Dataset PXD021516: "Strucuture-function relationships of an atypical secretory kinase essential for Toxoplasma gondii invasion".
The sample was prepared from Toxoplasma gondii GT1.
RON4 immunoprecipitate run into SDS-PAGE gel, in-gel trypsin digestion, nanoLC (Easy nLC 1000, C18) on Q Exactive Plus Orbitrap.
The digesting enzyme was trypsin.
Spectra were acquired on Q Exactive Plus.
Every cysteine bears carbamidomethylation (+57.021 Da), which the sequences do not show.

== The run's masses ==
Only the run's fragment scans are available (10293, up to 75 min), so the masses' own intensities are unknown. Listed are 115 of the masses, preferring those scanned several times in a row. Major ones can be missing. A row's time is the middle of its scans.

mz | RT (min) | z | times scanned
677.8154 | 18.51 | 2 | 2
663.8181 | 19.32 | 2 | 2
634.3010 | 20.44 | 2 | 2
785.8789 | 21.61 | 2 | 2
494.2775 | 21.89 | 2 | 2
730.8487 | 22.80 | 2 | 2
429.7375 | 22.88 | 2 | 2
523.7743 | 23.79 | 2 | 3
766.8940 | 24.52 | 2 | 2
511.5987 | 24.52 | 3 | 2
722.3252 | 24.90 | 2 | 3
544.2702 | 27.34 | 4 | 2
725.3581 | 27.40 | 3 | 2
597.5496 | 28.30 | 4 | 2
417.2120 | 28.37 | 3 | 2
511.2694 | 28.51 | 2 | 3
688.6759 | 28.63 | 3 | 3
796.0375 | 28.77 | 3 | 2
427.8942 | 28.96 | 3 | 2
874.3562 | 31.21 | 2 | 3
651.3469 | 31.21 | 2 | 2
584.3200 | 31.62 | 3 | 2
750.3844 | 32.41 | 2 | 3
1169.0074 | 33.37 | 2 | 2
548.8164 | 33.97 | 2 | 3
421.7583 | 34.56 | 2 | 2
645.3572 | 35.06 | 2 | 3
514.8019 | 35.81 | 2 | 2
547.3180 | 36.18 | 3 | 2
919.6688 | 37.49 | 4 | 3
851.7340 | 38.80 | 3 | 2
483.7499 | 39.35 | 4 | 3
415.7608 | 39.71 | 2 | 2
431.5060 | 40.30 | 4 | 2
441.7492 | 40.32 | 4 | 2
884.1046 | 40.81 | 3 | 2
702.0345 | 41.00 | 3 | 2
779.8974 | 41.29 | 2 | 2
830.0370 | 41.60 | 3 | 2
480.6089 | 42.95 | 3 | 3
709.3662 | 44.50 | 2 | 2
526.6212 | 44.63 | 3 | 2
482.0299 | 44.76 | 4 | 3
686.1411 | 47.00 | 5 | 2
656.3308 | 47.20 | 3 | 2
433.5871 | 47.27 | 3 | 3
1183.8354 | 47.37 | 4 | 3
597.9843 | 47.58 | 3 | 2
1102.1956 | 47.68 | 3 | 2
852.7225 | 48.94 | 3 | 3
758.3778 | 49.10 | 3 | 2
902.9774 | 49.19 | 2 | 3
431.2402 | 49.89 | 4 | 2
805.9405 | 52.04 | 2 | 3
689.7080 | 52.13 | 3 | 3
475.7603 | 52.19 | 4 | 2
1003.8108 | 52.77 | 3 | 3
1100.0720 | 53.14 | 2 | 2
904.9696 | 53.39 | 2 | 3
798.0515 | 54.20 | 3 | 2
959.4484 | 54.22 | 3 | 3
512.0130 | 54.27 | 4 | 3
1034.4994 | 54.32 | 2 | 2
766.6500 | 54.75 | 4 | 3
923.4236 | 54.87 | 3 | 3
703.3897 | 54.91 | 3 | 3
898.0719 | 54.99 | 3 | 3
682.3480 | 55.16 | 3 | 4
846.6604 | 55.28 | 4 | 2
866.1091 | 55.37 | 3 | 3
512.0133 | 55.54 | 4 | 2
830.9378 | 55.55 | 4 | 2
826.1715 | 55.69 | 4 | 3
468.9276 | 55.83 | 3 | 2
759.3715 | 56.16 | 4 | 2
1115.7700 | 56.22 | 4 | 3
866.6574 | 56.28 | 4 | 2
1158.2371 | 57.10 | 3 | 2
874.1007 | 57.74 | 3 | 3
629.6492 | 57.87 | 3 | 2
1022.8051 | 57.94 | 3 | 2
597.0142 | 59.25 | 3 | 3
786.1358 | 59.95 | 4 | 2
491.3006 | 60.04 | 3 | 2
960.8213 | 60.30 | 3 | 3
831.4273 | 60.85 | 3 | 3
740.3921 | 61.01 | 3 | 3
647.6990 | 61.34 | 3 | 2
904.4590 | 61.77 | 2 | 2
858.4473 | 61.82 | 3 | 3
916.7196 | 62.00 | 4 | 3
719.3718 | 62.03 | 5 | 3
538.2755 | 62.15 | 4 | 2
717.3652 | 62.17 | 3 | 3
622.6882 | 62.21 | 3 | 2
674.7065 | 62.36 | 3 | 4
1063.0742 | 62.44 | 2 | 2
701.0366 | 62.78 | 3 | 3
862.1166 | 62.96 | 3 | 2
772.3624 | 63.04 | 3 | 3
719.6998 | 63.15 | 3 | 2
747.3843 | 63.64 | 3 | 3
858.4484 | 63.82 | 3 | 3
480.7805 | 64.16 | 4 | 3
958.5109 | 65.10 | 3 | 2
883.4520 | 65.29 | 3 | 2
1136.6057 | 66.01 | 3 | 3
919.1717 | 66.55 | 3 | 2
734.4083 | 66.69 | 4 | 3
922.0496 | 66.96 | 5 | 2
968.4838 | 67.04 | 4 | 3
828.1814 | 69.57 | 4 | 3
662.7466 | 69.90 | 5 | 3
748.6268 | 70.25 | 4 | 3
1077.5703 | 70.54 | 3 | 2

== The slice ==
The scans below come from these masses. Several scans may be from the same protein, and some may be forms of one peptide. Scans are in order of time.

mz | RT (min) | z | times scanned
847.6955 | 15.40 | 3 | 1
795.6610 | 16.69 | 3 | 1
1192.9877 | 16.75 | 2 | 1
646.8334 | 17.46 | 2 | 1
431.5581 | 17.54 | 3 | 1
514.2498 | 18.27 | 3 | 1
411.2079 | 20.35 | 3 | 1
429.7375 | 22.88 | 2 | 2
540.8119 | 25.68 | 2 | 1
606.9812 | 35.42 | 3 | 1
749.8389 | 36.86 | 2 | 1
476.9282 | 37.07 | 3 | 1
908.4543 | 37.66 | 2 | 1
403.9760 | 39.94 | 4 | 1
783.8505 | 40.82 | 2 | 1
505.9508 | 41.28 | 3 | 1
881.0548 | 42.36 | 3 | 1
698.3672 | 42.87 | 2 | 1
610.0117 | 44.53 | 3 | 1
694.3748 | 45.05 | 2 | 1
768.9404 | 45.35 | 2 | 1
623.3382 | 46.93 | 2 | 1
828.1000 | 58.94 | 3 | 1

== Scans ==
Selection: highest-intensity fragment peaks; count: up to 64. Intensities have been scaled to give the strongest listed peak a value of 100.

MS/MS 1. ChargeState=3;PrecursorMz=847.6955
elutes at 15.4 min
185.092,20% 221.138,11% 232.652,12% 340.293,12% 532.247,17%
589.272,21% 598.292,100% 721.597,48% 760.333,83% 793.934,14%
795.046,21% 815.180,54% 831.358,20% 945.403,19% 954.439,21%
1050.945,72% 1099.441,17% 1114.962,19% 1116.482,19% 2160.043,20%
Shortlist:
1. RSPQEPSGDGGGNDAGNNAGNGGNEGR (0.90)
Source protein: Dense granule protein 6 (GRA6, Q27003)
Assigned peaks:
m/z 185.092: int. SP
m/z 532.247: y(5)
m/z 589.272: y(6)
m/z 598.292: b(5)
m/z 760.333: y(8)
m/z 831.358: y(9)
m/z 945.403: y(10)
m/z 954.439: b(9)
m/z 1099.441: y(12)-NH3
m/z 1116.482: y(12)

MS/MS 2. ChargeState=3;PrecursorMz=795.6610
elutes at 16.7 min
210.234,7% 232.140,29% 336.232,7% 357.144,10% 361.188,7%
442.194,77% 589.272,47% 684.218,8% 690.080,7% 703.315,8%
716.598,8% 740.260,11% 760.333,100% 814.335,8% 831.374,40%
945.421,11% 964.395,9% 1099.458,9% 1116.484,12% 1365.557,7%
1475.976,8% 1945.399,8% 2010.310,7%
Relative to scan 1, this peptide measures about 156.10 Da lighter. Shared peaks include that scan's y(6), y(8), y(9), y(10) and y(12). Moved by the same mass: that scan's b(5) to 442.194 (b(4) here).
Shortlist:
1. SPQEPSGDGGGNDAGNNAGNGGNEGR (0.90)
Source protein: Dense granule protein 6 (GRA6, Q27003)
Assigned peaks:
m/z 232.140: y(2)
m/z 357.144: int. PSGD
m/z 361.188: y(3)
m/z 442.194: b(4)
m/z 589.272: y(6)
m/z 703.315: y(7)
m/z 760.333: y(8)
m/z 814.335: y(9)-NH3
m/z 831.374: y(9)
m/z 945.421: y(10)
m/z 1099.458: y(12)-NH3
m/z 1116.484: y(12)

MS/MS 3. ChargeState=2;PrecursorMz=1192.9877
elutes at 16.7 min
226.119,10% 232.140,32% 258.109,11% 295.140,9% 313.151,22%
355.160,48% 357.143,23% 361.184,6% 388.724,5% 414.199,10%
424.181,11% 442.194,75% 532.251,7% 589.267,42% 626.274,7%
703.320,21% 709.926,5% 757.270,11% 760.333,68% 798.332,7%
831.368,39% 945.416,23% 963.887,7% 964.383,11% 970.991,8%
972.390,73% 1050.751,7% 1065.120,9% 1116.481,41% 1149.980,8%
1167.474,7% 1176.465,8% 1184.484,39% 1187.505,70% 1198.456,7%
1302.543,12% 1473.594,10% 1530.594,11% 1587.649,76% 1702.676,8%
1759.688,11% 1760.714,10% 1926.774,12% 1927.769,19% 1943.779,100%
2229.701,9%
Same neutral mass as scan 2, at another charge and at about the same time. The peaks in common include that scan's y(2), y(3), y(6), y(7), y(8), y(9), y(10) and y(12).
Shortlist:
1. SPQEPSGDGGGNDAGNNAGNGGNEGR (0.99)
Source protein: Dense granule protein 6 (GRA6, Q27003)
Assigned peaks:
m/z 226.119: int. PQ
m/z 232.140: y(2)
m/z 258.109: int. QE
m/z 295.140: b(3)-H2O
m/z 313.151: b(3)
m/z 355.160: int. PQE
m/z 357.143: int. PSGD
m/z 361.184: y(3)
m/z 414.199: a(4)
m/z 424.181: b(4)-H2O
m/z 442.194: b(4)
m/z 532.251: y(5)
m/z 589.267: y(6)
m/z 626.274: b(6)
m/z 703.320: y(7)
m/z 760.333: y(8)
m/z 798.332: b(8)
m/z 831.368: y(9)
m/z 945.416: y(10)
m/z 963.887: y(22)-NH3 2+
m/z 964.383: y(22)-NH3 2+ isotope
m/z 972.390: y(22) 2+
m/z 1116.481: y(12)
m/z 1184.484: precursor-NH3 2+
m/z 1187.505: y(13)
m/z 1198.456: b(13)
m/z 1302.543: y(14)
m/z 1473.594: y(16)
m/z 1587.649: y(18)
m/z 1702.676: y(19)
m/z 1759.688: y(20)
m/z 1926.774: y(22)-NH3
m/z 1927.769: y(22)-NH3 isotope
m/z 1943.779: y(22)

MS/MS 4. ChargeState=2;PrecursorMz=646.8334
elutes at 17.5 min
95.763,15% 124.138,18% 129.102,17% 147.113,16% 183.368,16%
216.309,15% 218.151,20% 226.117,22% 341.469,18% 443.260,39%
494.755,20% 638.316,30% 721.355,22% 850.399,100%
Shortlist:
1. RYSSVQEPQAK (0.90)
Source protein: Dense granule protein 6 (GRA6, Q27003)
Assigned peaks:
m/z 129.102: y(1)-H2O
m/z 147.113: y(1)
m/z 218.151: y(2)
m/z 226.117: int. PQ
m/z 443.260: y(4)
m/z 638.316: precursor-NH3 2+
m/z 721.355: b(6)
m/z 850.399: b(7)

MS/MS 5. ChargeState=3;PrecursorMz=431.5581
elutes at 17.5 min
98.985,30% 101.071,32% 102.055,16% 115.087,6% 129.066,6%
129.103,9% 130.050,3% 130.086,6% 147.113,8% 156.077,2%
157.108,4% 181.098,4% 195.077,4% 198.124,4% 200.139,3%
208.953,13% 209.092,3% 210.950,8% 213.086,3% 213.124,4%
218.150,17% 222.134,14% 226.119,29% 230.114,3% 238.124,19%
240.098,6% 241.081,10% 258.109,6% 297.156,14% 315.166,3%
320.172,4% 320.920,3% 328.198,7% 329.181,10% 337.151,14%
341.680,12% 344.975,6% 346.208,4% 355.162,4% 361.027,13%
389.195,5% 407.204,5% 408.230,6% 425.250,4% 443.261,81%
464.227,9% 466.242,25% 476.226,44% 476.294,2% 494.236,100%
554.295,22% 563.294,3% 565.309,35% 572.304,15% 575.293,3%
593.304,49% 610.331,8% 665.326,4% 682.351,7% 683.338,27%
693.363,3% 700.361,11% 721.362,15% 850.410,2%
The same neutral mass as scan 4, at another charge and at about the same time. Shared peaks include scan 4's b(6), b(7), y(1), y(2) and y(4).
Shortlist:
1. RYSSVQEPQAK (0.99)
Source protein: Dense granule protein 6 (GRA6, Q27003)
Assigned peaks:
m/z 101.071: immonium Q
m/z 102.055: immonium E
m/z 129.103: y(1)-H2O
m/z 130.086: y(1)-NH3
m/z 147.113: y(1)
m/z 198.124: int. PQ-CO
m/z 200.139: y(2)-H2O
m/z 218.150: y(2)
m/z 222.134: y(4) 2+
m/z 226.119: int. PQ
m/z 230.114: int. QE-CO
m/z 240.098: int. QE-H2O
m/z 258.109: int. QE
m/z 297.156: b(5) 2+
m/z 315.166: int. SVQ
m/z 320.172: b(2)
m/z 328.198: y(3)-H2O
m/z 329.181: y(3)-NH3
m/z 337.151: int. QEP-H2O
m/z 341.680: y(6)-H2O 2+
m/z 346.208: y(3)
m/z 355.162: int. QEP
m/z 389.195: b(3)-H2O
m/z 407.204: b(3)
m/z 425.250: y(4)-H2O
m/z 443.261: y(4)
m/z 466.242: a(4)
m/z 476.226: b(4)-H2O
m/z 494.236: b(4)
m/z 554.295: y(5)-H2O
m/z 565.309: a(5)
m/z 572.304: y(5)
m/z 575.293: b(5)-H2O
m/z 593.304: b(5)
m/z 682.351: y(6)-H2O
m/z 683.338: y(6)-NH3
m/z 693.363: a(6)
m/z 700.361: y(6)
m/z 721.362: b(6)
m/z 850.410: b(7)

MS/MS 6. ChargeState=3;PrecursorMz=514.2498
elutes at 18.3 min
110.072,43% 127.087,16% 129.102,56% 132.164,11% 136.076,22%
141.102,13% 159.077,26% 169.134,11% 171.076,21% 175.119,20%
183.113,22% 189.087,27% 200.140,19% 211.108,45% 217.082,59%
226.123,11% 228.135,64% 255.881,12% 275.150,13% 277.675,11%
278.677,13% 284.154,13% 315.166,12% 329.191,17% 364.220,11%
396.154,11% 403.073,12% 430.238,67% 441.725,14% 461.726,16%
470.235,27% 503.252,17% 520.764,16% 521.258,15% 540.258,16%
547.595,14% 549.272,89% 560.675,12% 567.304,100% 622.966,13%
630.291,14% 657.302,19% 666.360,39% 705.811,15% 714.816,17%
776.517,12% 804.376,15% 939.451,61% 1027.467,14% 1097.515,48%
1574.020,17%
Shortlist:
1. LNSEGTGSEVHTGPR (0.99)
Source protein: Transmembrane protein (TGGT1_272370, S7V359)
Assigned peaks:
m/z 110.072: immonium H
m/z 159.077: int. GT
m/z 175.119: y(1)
m/z 189.087: int. SE-CO
m/z 200.140: a(2)
m/z 211.108: b(2)-NH3
m/z 217.082: int. SE
m/z 228.135: b(2)
m/z 275.150: y(5)-H2O 2+
m/z 284.154: y(5) 2+
m/z 315.166: b(3)
m/z 329.191: y(3)
m/z 430.238: y(4)
m/z 441.725: y(8) 2+
m/z 461.726: y(9)-NH3 2+
m/z 470.235: y(9) 2+
m/z 520.764: y(10) 2+
m/z 540.258: y(11)-H2O 2+
m/z 549.272: y(11) 2+
m/z 567.304: y(5)
m/z 657.302: y(13) 2+
m/z 666.360: y(6)
m/z 705.811: y(14)-NH3 2+
m/z 939.451: y(9)
m/z 1097.515: y(11)

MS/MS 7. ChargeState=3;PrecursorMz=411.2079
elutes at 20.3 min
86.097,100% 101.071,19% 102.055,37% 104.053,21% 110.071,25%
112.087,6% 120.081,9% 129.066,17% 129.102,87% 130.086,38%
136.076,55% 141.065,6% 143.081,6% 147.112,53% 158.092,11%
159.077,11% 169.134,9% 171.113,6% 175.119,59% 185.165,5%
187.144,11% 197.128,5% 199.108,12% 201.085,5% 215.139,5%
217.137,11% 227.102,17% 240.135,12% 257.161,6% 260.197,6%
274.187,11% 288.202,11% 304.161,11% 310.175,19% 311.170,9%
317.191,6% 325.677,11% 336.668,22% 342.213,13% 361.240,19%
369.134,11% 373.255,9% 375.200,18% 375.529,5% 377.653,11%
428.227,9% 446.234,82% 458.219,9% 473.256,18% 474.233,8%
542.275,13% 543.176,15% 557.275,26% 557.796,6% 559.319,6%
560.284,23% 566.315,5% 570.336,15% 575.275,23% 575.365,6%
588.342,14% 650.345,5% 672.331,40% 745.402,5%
Shortlist:
1. KVNMSPEAAER (0.99)
Source protein: Eukaryotic translation initiation factor 3 subunit E (TGGT1_273520, A0A125YQR1)
Assigned peaks:
m/z 102.055: immonium E
m/z 104.053: immonium M
m/z 112.087: immonium R-NH3
m/z 158.092: y(1)-NH3
m/z 175.119: y(1)
m/z 304.161: y(2)
m/z 336.668: y(6) 2+
m/z 342.213: b(3)
m/z 375.200: y(3)
m/z 428.227: y(4)-H2O
m/z 446.234: y(4)
m/z 473.256: b(4)
m/z 542.275: b(5)-H2O
m/z 560.284: b(5)
m/z 575.275: y(5)
m/z 672.331: y(6)

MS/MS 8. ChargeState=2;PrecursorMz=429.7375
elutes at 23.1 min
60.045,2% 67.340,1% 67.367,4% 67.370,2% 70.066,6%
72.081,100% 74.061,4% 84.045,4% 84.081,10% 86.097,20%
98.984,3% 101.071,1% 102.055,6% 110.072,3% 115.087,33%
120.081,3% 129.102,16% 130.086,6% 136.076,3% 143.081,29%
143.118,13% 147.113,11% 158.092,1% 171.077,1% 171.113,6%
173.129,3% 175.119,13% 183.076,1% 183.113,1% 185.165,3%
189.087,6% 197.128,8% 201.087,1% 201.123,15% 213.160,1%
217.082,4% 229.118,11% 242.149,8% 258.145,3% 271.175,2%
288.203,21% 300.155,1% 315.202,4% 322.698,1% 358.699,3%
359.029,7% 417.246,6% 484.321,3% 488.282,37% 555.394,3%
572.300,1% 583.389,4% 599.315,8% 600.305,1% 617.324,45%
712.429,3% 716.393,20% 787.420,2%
Shortlist:
1. AAVEAEIR (0.99)
Source protein: Eukaryotic translation initiation factor 3 subunit E (TGGT1_273520, A0A125YQR1)
Assigned peaks:
m/z 72.081: immonium V
m/z 84.045: immonium E-H2O
m/z 86.097: immonium L/I
m/z 102.055: immonium E
m/z 115.087: a(2)
m/z 143.081: b(2)
m/z 143.118: int. AV-CO
m/z 158.092: y(1)-NH3
m/z 171.113: int. AV
m/z 175.119: y(1)
m/z 183.076: int. EA-H2O
m/z 201.087: int. EA
m/z 201.123: int. VE-CO
m/z 229.118: int. VE
m/z 242.149: b(3)
m/z 271.175: y(2)-NH3
m/z 288.203: y(2)
m/z 300.155: int. AVE
m/z 358.699: y(6) 2+
m/z 417.246: y(3)
m/z 488.282: y(4)
m/z 599.315: y(5)-H2O
m/z 600.305: y(5)-NH3
m/z 617.324: y(5)
m/z 716.393: y(6)
m/z 787.420: y(7)

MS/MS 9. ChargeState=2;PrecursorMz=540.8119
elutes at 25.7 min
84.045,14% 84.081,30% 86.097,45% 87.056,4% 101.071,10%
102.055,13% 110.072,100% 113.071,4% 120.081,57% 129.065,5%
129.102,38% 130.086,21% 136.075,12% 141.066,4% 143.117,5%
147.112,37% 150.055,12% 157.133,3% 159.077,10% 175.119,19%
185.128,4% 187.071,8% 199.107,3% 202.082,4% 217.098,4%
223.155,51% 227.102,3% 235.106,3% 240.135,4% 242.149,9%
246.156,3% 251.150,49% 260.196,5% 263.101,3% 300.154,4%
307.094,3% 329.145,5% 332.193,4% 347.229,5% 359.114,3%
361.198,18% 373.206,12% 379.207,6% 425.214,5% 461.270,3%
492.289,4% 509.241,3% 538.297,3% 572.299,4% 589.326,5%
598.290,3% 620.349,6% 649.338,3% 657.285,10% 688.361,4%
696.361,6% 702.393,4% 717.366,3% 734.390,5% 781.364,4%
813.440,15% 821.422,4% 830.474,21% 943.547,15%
Shortlist:
1. HLQIQNSLK (0.99)
Source protein: Rhoptry neck protein RON6 (TGGT1_297960B, S7UJX5)
Assigned peaks:
m/z 84.045: immonium Q-NH3
m/z 84.081: immonium K-NH3
m/z 86.097: immonium L/I
m/z 87.056: immonium N
m/z 101.071: immonium Q
m/z 110.072: immonium H
m/z 129.102: y(1)-H2O
m/z 130.086: y(1)-NH3
m/z 147.112: y(1)
m/z 202.082: int. NS
m/z 223.155: a(2)
m/z 242.149: int. LQ
m/z 251.150: b(2)
m/z 260.196: y(2)
m/z 347.229: y(3)
m/z 361.198: b(3)-H2O
m/z 379.207: b(3)
m/z 461.270: y(4)
m/z 492.289: b(4)
m/z 572.299: y(5)-NH3
m/z 589.326: y(5)
m/z 620.349: b(5)
m/z 717.366: b(6)-NH3
m/z 734.390: b(6)
m/z 813.440: y(7)-NH3
m/z 821.422: b(7)
m/z 830.474: y(7)
m/z 943.547: y(8)

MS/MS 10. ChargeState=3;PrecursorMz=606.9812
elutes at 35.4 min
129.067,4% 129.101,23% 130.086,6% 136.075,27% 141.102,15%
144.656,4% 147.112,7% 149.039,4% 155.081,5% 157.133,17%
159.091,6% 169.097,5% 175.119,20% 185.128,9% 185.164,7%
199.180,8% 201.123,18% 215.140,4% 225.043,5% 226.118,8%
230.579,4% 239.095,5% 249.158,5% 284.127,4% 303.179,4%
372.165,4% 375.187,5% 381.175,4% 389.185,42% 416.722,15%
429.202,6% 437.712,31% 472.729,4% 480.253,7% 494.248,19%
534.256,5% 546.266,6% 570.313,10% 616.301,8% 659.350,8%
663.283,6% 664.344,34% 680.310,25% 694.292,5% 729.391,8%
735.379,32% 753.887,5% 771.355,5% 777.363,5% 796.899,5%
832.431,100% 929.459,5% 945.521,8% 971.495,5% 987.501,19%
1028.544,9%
Shortlist:
1. KDHQGNPPLPAGLTMSR (0.99)
Source protein: Eukaryotic translation initiation factor 3 subunit E (TGGT1_273520, A0A125YQR1)
Assigned peaks:
m/z 129.067: int. AG
m/z 141.102: int. PA-CO
m/z 169.097: int. PA
m/z 175.119: y(1)
m/z 215.140: int. LT
m/z 226.118: b(2)-H2O
m/z 389.185: b(7) 2+
m/z 416.722: y(8) 2+
m/z 429.202: b(8)-NH3 2+
m/z 437.712: b(8) 2+
m/z 480.253: y(14) 3+
m/z 570.313: y(11) 2+
m/z 663.283: b(6)-NH3
m/z 664.344: y(6)
m/z 680.310: b(6)
m/z 735.379: y(7)
m/z 777.363: b(7)
m/z 832.431: y(8)
m/z 945.521: y(9)
m/z 987.501: b(9)

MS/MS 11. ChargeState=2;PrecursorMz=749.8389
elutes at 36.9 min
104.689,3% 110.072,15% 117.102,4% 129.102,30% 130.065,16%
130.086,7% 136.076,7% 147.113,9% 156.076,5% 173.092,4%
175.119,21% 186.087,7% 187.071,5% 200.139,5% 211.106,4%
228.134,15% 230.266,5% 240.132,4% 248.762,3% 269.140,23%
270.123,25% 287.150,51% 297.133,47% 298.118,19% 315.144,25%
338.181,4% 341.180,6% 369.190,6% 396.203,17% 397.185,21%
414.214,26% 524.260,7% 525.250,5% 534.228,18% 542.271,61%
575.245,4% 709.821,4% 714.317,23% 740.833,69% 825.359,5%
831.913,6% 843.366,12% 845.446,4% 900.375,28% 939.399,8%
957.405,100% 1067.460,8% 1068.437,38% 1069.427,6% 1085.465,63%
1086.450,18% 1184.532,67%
Shortlist:
1. QWVQGGEGDGFYR (0.99)
Source protein: Eukaryotic translation initiation factor 3 subunit E (TGGT1_273520, A0A125YQR1)
Assigned peaks:
m/z 136.076: immonium Y
m/z 175.119: y(1)
m/z 186.087: int. QG
m/z 187.071: int. GE
m/z 200.139: int. VQ-CO
m/z 228.134: int. VQ
m/z 287.150: a(2)
m/z 297.133: b(2)-H2O
m/z 298.118: b(2)-NH3
m/z 315.144: b(2)
m/z 338.181: y(2)
m/z 396.203: b(3)-H2O
m/z 397.185: b(3)-NH3
m/z 414.214: b(3)
m/z 524.260: b(4)-H2O
m/z 525.250: b(4)-NH3
m/z 534.228: y(10)-H2O 2+
m/z 542.271: b(4)
m/z 714.317: y(6)
m/z 740.833: precursor-H2O 2+
m/z 825.359: b(8)-NH3
m/z 843.366: y(7)
m/z 939.399: b(9)-H2O
m/z 957.405: b(9)
m/z 1067.460: y(10)-H2O
m/z 1068.437: y(10)-NH3
m/z 1085.465: y(10)
m/z 1184.532: y(11)

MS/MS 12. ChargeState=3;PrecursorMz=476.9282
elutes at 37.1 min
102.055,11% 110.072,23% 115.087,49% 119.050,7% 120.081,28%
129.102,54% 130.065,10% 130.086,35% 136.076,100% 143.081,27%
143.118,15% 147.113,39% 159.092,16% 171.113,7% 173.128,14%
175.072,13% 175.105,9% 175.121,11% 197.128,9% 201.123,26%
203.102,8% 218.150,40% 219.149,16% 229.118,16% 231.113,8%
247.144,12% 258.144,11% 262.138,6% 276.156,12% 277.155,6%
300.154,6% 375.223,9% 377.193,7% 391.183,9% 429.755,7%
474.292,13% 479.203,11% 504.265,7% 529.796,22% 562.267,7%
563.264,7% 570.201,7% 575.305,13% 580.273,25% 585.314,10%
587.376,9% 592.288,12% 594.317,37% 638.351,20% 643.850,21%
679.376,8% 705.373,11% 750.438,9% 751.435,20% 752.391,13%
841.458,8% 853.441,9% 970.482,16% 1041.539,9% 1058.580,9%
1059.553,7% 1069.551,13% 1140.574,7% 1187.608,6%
Compared with scan 8, this peptide measures about 570.30 Da heavier. The peaks in common include that scan's b(2). Moved by the same mass, divided by the ion's charge: scan 8's y(4) to 1058.580 (y(9) here), y(6) 2+ to 643.850 (y(11) 2+ here).
Shortlist:
1. AAVEAEIREIEAK (0.99)
Source protein: Eukaryotic translation initiation factor 3 subunit E (TGGT1_273520, A0A125YQR1)
Assigned peaks:
m/z 102.055: immonium E
m/z 115.087: a(2)
m/z 129.102: y(1)-H2O
m/z 130.086: y(1)-NH3
m/z 143.081: b(2)
m/z 147.113: y(1)
m/z 201.123: y(2)-NH3
m/z 218.150: y(2)
m/z 300.154: int. AVE
m/z 429.755: y(7) 2+
m/z 529.796: y(9) 2+
m/z 585.314: y(10)-H2O 2+
m/z 594.317: y(10) 2+
m/z 643.850: y(11) 2+
m/z 679.376: y(12) 2+
m/z 1058.580: y(9)

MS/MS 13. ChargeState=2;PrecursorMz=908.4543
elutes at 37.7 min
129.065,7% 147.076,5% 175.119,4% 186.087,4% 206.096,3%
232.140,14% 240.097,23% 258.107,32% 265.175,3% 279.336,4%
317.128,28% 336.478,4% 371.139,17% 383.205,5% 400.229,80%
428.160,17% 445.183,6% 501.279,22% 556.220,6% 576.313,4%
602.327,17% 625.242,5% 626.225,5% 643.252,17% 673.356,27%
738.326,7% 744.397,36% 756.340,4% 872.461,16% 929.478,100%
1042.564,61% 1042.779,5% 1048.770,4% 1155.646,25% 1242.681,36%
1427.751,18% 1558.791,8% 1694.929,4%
Shortlist:
1. EQMGQSLLGQAATTPAGR (0.99)
Source protein: Eukaryotic translation initiation factor 3 subunit E (TGGT1_273520, A0A125YQR1)
Assigned peaks:
m/z 129.065: int. AG
m/z 175.119: y(1)
m/z 186.087: int. GQ
m/z 232.140: y(2)
m/z 240.097: b(2)-H2O
m/z 258.107: b(2)
m/z 317.128: int. QMG
m/z 371.139: b(3)-H2O
m/z 383.205: y(4)-NH3
m/z 400.229: y(4)
m/z 428.160: b(4)-H2O
m/z 445.183: int. QMGQ
m/z 501.279: y(5)
m/z 556.220: b(5)-H2O
m/z 602.327: y(6)
m/z 643.252: b(6)-H2O
m/z 673.356: y(7)
m/z 744.397: y(8)
m/z 756.340: b(7)-H2O
m/z 872.461: y(9)
m/z 929.478: y(10)
m/z 1042.564: y(11)
m/z 1155.646: y(12)
m/z 1242.681: y(13)
m/z 1427.751: y(15)
m/z 1558.791: y(16)

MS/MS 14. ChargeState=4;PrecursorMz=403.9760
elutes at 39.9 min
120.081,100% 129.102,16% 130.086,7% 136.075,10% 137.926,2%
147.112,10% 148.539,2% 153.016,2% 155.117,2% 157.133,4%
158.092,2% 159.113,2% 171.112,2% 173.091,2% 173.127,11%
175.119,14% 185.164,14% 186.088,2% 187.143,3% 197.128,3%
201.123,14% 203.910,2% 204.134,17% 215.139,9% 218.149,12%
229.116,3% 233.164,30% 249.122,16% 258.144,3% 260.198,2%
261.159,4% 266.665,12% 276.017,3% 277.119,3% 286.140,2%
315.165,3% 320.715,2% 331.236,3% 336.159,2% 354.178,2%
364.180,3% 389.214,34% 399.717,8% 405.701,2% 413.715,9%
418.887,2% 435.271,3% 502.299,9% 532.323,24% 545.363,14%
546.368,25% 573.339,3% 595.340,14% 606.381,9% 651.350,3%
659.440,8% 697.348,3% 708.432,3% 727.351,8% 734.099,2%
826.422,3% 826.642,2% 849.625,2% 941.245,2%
Shortlist:
1. KDHFQAVITAIGQGK (0.99)
Source protein: Eukaryotic translation initiation factor 3 subunit E (TGGT1_273520, A0A125YQR1)
Assigned peaks:
m/z 120.081: immonium F
m/z 129.102: y(1)-H2O
m/z 130.086: y(1)-NH3
m/z 147.112: y(1)
m/z 204.134: y(2)
m/z 315.165: y(3)-NH3
m/z 364.180: b(6) 2+
m/z 389.214: y(4)
m/z 399.717: precursor-NH3 4+
m/z 413.715: b(7) 2+
m/z 502.299: y(5)
m/z 573.339: y(6)
m/z 727.351: b(6)
m/z 826.422: b(7)

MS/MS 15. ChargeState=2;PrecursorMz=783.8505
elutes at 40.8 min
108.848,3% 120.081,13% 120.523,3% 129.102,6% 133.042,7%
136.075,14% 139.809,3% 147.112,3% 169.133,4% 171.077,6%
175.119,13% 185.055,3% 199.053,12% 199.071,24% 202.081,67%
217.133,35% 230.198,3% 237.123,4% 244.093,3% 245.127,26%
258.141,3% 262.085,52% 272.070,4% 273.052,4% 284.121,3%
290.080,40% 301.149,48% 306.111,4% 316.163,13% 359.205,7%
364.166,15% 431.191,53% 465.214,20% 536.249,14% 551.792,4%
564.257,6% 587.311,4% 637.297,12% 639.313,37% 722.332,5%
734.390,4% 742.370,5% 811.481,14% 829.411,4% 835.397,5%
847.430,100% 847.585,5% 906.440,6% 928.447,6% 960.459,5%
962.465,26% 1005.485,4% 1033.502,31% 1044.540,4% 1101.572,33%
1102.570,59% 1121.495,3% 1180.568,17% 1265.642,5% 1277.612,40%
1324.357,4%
Shortlist:
1. CEPFADPLTATCGK (0.99)
Source protein: Rhoptry neck protein RON6 (TGGT1_297960B, S7UJX5)
Assigned peaks:
m/z 120.081: immonium F
m/z 129.102: y(1)-H2O
m/z 133.042: a(1)
m/z 147.112: y(1)
m/z 217.133: int. PF-CO
m/z 245.127: int. PF
m/z 262.085: a(2)
m/z 272.070: b(2)-H2O
m/z 290.080: b(2)
m/z 316.163: int. PFA
m/z 364.166: y(3)
m/z 431.191: int. PFAD
m/z 465.214: y(4)
m/z 536.249: y(5)
m/z 637.297: y(6)
m/z 639.313: y(12) 2+
m/z 829.411: y(8)-H2O
m/z 847.430: y(8)
m/z 962.465: y(9)
m/z 1033.502: y(10)
m/z 1180.568: y(11)
m/z 1277.612: y(12)

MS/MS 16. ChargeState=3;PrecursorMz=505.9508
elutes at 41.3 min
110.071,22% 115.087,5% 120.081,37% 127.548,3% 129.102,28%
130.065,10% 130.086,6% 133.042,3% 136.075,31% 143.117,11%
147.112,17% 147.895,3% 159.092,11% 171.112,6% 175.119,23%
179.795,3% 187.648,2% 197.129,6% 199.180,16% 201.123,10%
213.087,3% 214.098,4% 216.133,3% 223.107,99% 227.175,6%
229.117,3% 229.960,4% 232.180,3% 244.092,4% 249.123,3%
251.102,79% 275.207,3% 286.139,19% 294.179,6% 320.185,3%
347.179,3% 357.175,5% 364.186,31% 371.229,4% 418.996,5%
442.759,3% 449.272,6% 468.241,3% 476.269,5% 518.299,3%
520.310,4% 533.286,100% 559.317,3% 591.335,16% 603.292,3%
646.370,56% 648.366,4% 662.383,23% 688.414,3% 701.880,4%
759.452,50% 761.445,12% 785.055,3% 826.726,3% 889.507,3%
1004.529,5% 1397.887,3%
Shortlist:
1. LGDILDQVAAASSKK (0.99)
Source protein: Eukaryotic translation initiation factor 3 subunit E (TGGT1_273520, A0A125YQR1)
Assigned peaks:
m/z 129.102: y(1)-H2O
m/z 130.086: y(1)-NH3
m/z 143.117: a(2)
m/z 147.112: y(1)
m/z 171.112: b(2)
m/z 216.133: y(4)-H2O 2+
m/z 275.207: y(2)
m/z 286.139: b(3)
m/z 449.272: y(4)
m/z 520.310: y(5)
m/z 559.317: y(11) 2+
m/z 662.383: y(7)
m/z 701.880: y(14) 2+
m/z 761.445: y(8)
m/z 889.507: y(9)
m/z 1004.529: y(10)

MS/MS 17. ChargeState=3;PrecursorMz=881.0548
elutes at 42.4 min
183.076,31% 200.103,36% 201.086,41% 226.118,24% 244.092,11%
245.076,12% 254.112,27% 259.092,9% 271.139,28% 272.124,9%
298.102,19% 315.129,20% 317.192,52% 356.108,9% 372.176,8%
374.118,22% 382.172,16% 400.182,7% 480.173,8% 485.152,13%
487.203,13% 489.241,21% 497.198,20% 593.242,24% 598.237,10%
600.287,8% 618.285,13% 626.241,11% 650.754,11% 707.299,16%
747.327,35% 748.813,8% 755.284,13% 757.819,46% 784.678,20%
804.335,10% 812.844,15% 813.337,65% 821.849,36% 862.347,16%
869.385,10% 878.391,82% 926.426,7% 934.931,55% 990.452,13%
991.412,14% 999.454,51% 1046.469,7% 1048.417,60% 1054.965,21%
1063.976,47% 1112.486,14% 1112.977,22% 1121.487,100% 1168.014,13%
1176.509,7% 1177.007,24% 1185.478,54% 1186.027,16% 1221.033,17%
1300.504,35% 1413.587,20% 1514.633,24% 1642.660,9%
Shortlist:
1. EAAQDEELLQTLDHGEDEEGDAAR (0.99)
Source protein: Eukaryotic translation initiation factor 3 subunit E (TGGT1_273520, A0A125YQR1)
Assigned peaks:
m/z 183.076: b(2)-H2O
m/z 200.103: int. AQ
m/z 201.086: b(2)
m/z 244.092: int. QD
m/z 245.076: int. DE
m/z 254.112: b(3)-H2O
m/z 259.092: int. EE
m/z 271.139: int. AAQ
m/z 272.124: b(3)
m/z 315.129: int. AQD
m/z 317.192: y(3)
m/z 356.108: int. DEE-H2O
m/z 372.176: int. EEL
m/z 374.118: int. DEE
m/z 382.172: b(4)-H2O
m/z 400.182: b(4)
m/z 487.203: int. DEEL
m/z 489.241: y(5)
m/z 497.198: b(5)-H2O
m/z 593.242: y(11) 2+
m/z 618.285: y(6)
m/z 626.241: b(6)-H2O
m/z 650.754: y(12) 2+
m/z 707.299: y(13) 2+
m/z 747.327: y(7)
m/z 748.813: y(14)-H2O 2+
m/z 755.284: b(7)-H2O
m/z 757.819: y(14) 2+
m/z 812.844: y(15)-H2O 2+
m/z 813.337: y(15)-NH3 2+
m/z 821.849: y(15) 2+
m/z 862.347: y(8)
m/z 869.385: y(16)-H2O 2+
m/z 878.391: y(16) 2+
m/z 926.426: y(17)-NH3 2+
m/z 934.931: y(17) 2+
m/z 990.452: y(18)-H2O 2+
m/z 999.454: b(9)
m/z 1048.417: y(10)
m/z 1054.965: y(19)-H2O 2+
m/z 1063.976: y(19) 2+
m/z 1112.486: y(20)-H2O 2+
m/z 1112.977: y(20)-NH3 2+
m/z 1121.487: y(20) 2+
m/z 1176.509: y(21)-H2O 2+
m/z 1177.007: y(21)-NH3 2+
m/z 1185.478: y(11)
m/z 1221.033: y(22) 2+
m/z 1300.504: y(12)
m/z 1413.587: y(13)
m/z 1514.633: y(14)

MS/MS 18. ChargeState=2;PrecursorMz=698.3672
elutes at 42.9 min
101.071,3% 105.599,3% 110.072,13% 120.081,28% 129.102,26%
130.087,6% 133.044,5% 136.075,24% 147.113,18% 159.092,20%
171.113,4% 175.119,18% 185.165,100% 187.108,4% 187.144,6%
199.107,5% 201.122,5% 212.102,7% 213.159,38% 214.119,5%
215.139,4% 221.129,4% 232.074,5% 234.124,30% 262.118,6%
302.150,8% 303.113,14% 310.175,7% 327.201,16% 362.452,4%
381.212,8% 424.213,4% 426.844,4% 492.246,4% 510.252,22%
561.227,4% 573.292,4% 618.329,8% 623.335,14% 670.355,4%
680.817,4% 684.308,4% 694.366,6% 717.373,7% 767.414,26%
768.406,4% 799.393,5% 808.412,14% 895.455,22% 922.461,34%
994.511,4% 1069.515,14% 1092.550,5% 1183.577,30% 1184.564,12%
Shortlist:
1. LVNFNNAIEAYK (0.99)
Source protein: Eukaryotic translation initiation factor 3 subunit E (TGGT1_273520, A0A125YQR1)
Assigned peaks:
m/z 120.081: immonium F
m/z 129.102: y(1)-H2O
m/z 130.087: y(1)-NH3
m/z 136.075: immonium Y
m/z 147.113: y(1)
m/z 185.165: a(2)
m/z 213.159: b(2)
m/z 214.119: int. VN
m/z 234.124: int. NF-CO
m/z 262.118: int. NF
m/z 310.175: y(2)
m/z 327.201: b(3)
m/z 381.212: y(3)
m/z 492.246: y(4)-H2O
m/z 510.252: y(4)
m/z 623.335: y(5)
m/z 694.366: y(6)
m/z 808.412: y(7)
m/z 922.461: y(8)
m/z 1069.515: y(9)
m/z 1183.577: y(10)

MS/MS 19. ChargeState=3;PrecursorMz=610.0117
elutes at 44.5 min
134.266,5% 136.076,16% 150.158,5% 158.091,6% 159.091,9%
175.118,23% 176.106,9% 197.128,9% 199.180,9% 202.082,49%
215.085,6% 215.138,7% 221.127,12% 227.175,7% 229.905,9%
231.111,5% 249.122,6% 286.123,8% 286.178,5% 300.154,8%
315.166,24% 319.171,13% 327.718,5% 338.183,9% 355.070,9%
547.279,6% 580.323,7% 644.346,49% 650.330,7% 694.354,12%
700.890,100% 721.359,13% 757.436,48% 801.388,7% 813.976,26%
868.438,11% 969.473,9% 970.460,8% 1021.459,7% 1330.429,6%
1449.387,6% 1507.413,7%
Shortlist:
1. SNLILQNIARPAGFTGR (0.90)
Source protein: Eukaryotic translation initiation factor 3 subunit E (TGGT1_273520, A0A125YQR1)
Assigned peaks:
m/z 158.091: y(1)-NH3
m/z 175.118: y(1)
m/z 199.180: int. LI-CO
m/z 202.082: b(2)
m/z 221.127: int. FT-CO
m/z 227.175: int. LI
m/z 231.111: int. FT-H2O
m/z 249.122: int. FT
m/z 315.166: b(3)
m/z 580.323: y(11) 2+
m/z 644.346: y(12) 2+
m/z 700.890: y(13) 2+
m/z 757.436: y(14) 2+
m/z 813.976: y(15) 2+
Likely co-fragmented peptide: RAEEETGTFIFLDGSR, 3+, precursor 609.97. Ions: y(3) 319.171, y(5) 547.279, y(6) 694.354, b(9) 1021.459

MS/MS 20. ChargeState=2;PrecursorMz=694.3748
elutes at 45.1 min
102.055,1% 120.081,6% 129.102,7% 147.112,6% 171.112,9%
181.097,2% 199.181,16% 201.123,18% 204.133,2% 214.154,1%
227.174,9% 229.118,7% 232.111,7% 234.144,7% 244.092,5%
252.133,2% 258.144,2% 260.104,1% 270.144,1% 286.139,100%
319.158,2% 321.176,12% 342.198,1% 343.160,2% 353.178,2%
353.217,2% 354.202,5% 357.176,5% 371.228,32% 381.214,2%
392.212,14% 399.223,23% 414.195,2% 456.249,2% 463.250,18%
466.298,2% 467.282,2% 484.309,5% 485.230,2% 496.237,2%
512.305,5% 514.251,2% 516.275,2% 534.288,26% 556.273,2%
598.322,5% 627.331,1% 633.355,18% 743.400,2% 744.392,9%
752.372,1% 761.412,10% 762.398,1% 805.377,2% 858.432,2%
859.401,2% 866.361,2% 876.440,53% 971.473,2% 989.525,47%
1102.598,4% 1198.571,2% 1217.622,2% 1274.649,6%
Compared with scan 16, this peptide measures about 128.10 Da lighter. Recurring here: scan 16's b(2), b(3) and y(1). Shifted by that mass: that scan's y(4) to 321.176 (y(3) here), y(5) to 392.212 (y(4) here), y(7) to 534.288 (y(6) here), y(8) to 633.355 (y(7) here), y(9) to 761.412 (y(8) here).
Shortlist:
1. LGDILDQVAAASSK (0.99)
Source protein: Eukaryotic translation initiation factor 3 subunit E (TGGT1_273520, A0A125YQR1)
Assigned peaks:
m/z 129.102: y(1)-H2O
m/z 147.112: y(1)
m/z 171.112: b(2)
m/z 199.181: int. IL-CO
m/z 201.123: int. DI-CO
m/z 227.174: int. IL
m/z 229.118: int. DI
m/z 234.144: y(2)
m/z 244.092: int. DQ
m/z 258.144: a(3)
m/z 286.139: b(3)
m/z 321.176: y(3)
m/z 343.160: int. DQV
m/z 357.176: int. LDQ
m/z 371.228: a(4)
m/z 381.214: y(8) 2+
m/z 392.212: y(4)
m/z 399.223: b(4)
m/z 414.195: int. DQVA
m/z 463.250: y(5)
m/z 484.309: a(5)
m/z 512.305: b(5)
m/z 516.275: y(6)-H2O
m/z 534.288: y(6)
m/z 627.331: b(6)
m/z 633.355: y(7)
m/z 743.400: y(8)-H2O
m/z 744.392: y(8)-NH3
m/z 761.412: y(8)
m/z 858.432: y(9)-H2O
m/z 876.440: y(9)
m/z 989.525: y(10)
m/z 1102.598: y(11)
m/z 1274.649: y(13)

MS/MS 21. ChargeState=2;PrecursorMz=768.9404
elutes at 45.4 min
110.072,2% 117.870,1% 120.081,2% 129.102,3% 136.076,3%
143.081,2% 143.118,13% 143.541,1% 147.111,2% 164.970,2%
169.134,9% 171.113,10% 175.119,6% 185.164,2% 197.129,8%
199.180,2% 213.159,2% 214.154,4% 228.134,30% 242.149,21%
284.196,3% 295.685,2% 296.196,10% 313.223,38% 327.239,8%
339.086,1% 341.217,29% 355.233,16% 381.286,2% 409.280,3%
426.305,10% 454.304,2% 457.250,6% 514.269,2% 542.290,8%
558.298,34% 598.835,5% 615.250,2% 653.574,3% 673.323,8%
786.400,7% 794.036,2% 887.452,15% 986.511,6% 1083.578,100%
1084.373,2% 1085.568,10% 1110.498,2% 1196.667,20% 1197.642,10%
Shortlist:
1. VAGILPVTLDTPANR (0.99)
Source protein: 6,7-dihydropteridine reductase (TGGT1_285750, S7VWK1)
Assigned peaks:
m/z 143.118: a(2)
m/z 169.134: int. PV-CO
m/z 171.113: b(2)
m/z 175.119: y(1)
m/z 197.129: int. PV
m/z 228.134: b(3)
m/z 242.149: int. AGI
m/z 284.196: int. GIL
m/z 313.223: a(4)
m/z 341.217: b(4)
m/z 355.233: int. AGIL
m/z 426.305: a(5)
m/z 454.304: b(5)
m/z 457.250: y(4)
m/z 542.290: y(10) 2+
m/z 558.298: y(5)
m/z 598.835: y(11) 2+
m/z 673.323: y(6)
m/z 786.400: y(7)
m/z 887.452: y(8)
m/z 986.511: y(9)
m/z 1083.578: y(10)
m/z 1196.667: y(11)

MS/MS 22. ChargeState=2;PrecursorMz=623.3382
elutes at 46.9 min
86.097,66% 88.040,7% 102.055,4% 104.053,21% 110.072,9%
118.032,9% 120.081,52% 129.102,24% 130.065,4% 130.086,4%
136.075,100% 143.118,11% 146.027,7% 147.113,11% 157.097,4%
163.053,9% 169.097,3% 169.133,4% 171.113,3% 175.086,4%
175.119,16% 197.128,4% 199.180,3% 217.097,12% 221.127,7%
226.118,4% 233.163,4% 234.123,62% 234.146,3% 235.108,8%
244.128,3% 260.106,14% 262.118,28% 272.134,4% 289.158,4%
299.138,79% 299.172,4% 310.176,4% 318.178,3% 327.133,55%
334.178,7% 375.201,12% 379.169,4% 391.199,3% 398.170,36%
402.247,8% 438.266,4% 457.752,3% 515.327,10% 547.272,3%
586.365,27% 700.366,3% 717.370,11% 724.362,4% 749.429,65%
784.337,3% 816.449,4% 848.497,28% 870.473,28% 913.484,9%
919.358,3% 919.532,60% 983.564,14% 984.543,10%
Shortlist:
1. YYAVYAILNR (0.99)
Source protein: Eukaryotic translation initiation factor 3 subunit E (TGGT1_273520, A0A125YQR1)
Assigned peaks:
m/z 86.097: immonium L/I
m/z 136.075: immonium Y
m/z 143.118: int. AV-CO
m/z 171.113: int. AV
m/z 175.119: y(1)
m/z 235.108: int. YA
m/z 272.134: y(2)-NH3
m/z 289.158: y(2)
m/z 299.138: a(2)
m/z 327.133: b(2)
m/z 334.178: int. YAV
m/z 398.170: b(3)
m/z 402.247: y(3)
m/z 515.327: y(4)
m/z 586.365: y(5)
m/z 749.429: y(6)
m/z 848.497: y(7)
m/z 919.532: y(8)

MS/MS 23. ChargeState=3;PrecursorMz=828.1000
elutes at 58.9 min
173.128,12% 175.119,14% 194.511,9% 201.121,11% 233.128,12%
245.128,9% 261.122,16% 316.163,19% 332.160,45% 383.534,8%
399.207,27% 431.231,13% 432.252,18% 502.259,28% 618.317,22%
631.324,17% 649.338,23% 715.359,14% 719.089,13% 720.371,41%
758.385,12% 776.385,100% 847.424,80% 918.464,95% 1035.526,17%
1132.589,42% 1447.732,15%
Shortlist:
1. FAPYAVAPAFPFATLAAGTGETGVR (0.90)
Source protein: Protease prsW family protein (TGGT1_215010, S7UQI3)
Assigned peaks:
m/z 175.119: y(1)
m/z 233.128: int. PY-CO
m/z 245.128: int. FP
m/z 261.122: int. PY
m/z 316.163: b(3)
m/z 332.160: int. APY
m/z 432.252: y(4)
m/z 618.317: y(6)
m/z 631.324: b(6)-H2O
m/z 649.338: b(6)
m/z 720.371: b(7)
m/z 758.385: y(8)-H2O
m/z 776.385: y(8)
m/z 847.424: y(9)
m/z 918.464: y(10)
m/z 1035.526: b(10)
m/z 1132.589: b(11)
m/z 1447.732: y(15)

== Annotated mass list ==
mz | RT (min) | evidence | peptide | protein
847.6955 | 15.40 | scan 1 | RSPQEPSGDGGGNDAGNNAGNGGNEGR | GRA6
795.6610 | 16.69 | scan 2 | SPQEPSGDGGGNDAGNNAGNGGNEGR | GRA6
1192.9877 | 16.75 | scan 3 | SPQEPSGDGGGNDAGNNAGNGGNEGR | GRA6
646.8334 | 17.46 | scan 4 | RYSSVQEPQAK | GRA6
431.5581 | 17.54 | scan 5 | RYSSVQEPQAK | GRA6
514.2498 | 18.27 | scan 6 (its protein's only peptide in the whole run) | LNSEGTGSEVHTGPR | Transmembrane protein (S7V359) (rests on one peptide)
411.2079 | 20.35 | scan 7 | KVNMSPEAAER | Eukaryotic translation initiation factor 3 subunit E (A0A125YQR1)
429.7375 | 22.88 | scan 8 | AAVEAEIR | Eukaryotic translation initiation factor 3 subunit E (A0A125YQR1)
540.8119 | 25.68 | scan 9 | HLQIQNSLK | Rhoptry neck protein RON6 (S7UJX5)
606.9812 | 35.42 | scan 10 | KDHQGNPPLPAGLTMSR | Eukaryotic translation initiation factor 3 subunit E (A0A125YQR1)
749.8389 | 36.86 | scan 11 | QWVQGGEGDGFYR | Eukaryotic translation initiation factor 3 subunit E (A0A125YQR1)
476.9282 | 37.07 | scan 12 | AAVEAEIREIEAK | Eukaryotic translation initiation factor 3 subunit E (A0A125YQR1)
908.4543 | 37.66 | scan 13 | EQMGQSLLGQAATTPAGR | Eukaryotic translation initiation factor 3 subunit E (A0A125YQR1)
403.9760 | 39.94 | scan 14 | KDHFQAVITAIGQGK | Eukaryotic translation initiation factor 3 subunit E (A0A125YQR1)
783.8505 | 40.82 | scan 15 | CEPFADPLTATCGK | Rhoptry neck protein RON6 (S7UJX5)
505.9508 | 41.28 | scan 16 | LGDILDQVAAASSKK | Eukaryotic translation initiation factor 3 subunit E (A0A125YQR1)
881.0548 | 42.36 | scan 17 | EAAQDEELLQTLDHGEDEEGDAAR | Eukaryotic translation initiation factor 3 subunit E (A0A125YQR1)
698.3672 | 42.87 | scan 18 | LVNFNNAIEAYK | Eukaryotic translation initiation factor 3 subunit E (A0A125YQR1)
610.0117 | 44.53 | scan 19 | SNLILQNIARPAGFTGR | Eukaryotic translation initiation factor 3 subunit E (A0A125YQR1)
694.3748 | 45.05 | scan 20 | LGDILDQVAAASSK | Eukaryotic translation initiation factor 3 subunit E (A0A125YQR1)
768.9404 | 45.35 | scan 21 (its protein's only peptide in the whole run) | VAGILPVTLDTPANR | 6,7-dihydropteridine reductase (S7VWK1) (rests on one peptide)
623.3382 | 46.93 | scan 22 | YYAVYAILNR | Eukaryotic translation initiation factor 3 subunit E (A0A125YQR1)
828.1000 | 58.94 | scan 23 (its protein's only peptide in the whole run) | FAPYAVAPAFPFATLAAGTGETGVR | Protease prsW family protein (S7UQI3) (rests on one peptide)

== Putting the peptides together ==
- Scans 1, 2, 3, 4 and 5: 3 peptides of Dense granule protein 6 (GRA6, Q27003). These scans cover residues 131-141 and 177-203 of its 230 residues.
- Scans 7, 8, 10, 11, 12, 13, 14, 16, 17, 18, 19, 20 and 22: 13 peptides of Eukaryotic translation initiation factor 3 subunit E (TGGT1_273520, A0A125YQR1). These scans cover residues 52-94, 212-235, 259-289, 353-362, 365-379, 453-463, 509-525 and 545-557 of its 601 residues.
- Scans 9 and 15: 2 peptides of Rhoptry neck protein RON6 (TGGT1_297960B, S7UJX5). These scans cover residues 416-424 and 553-566 of its 718 residues.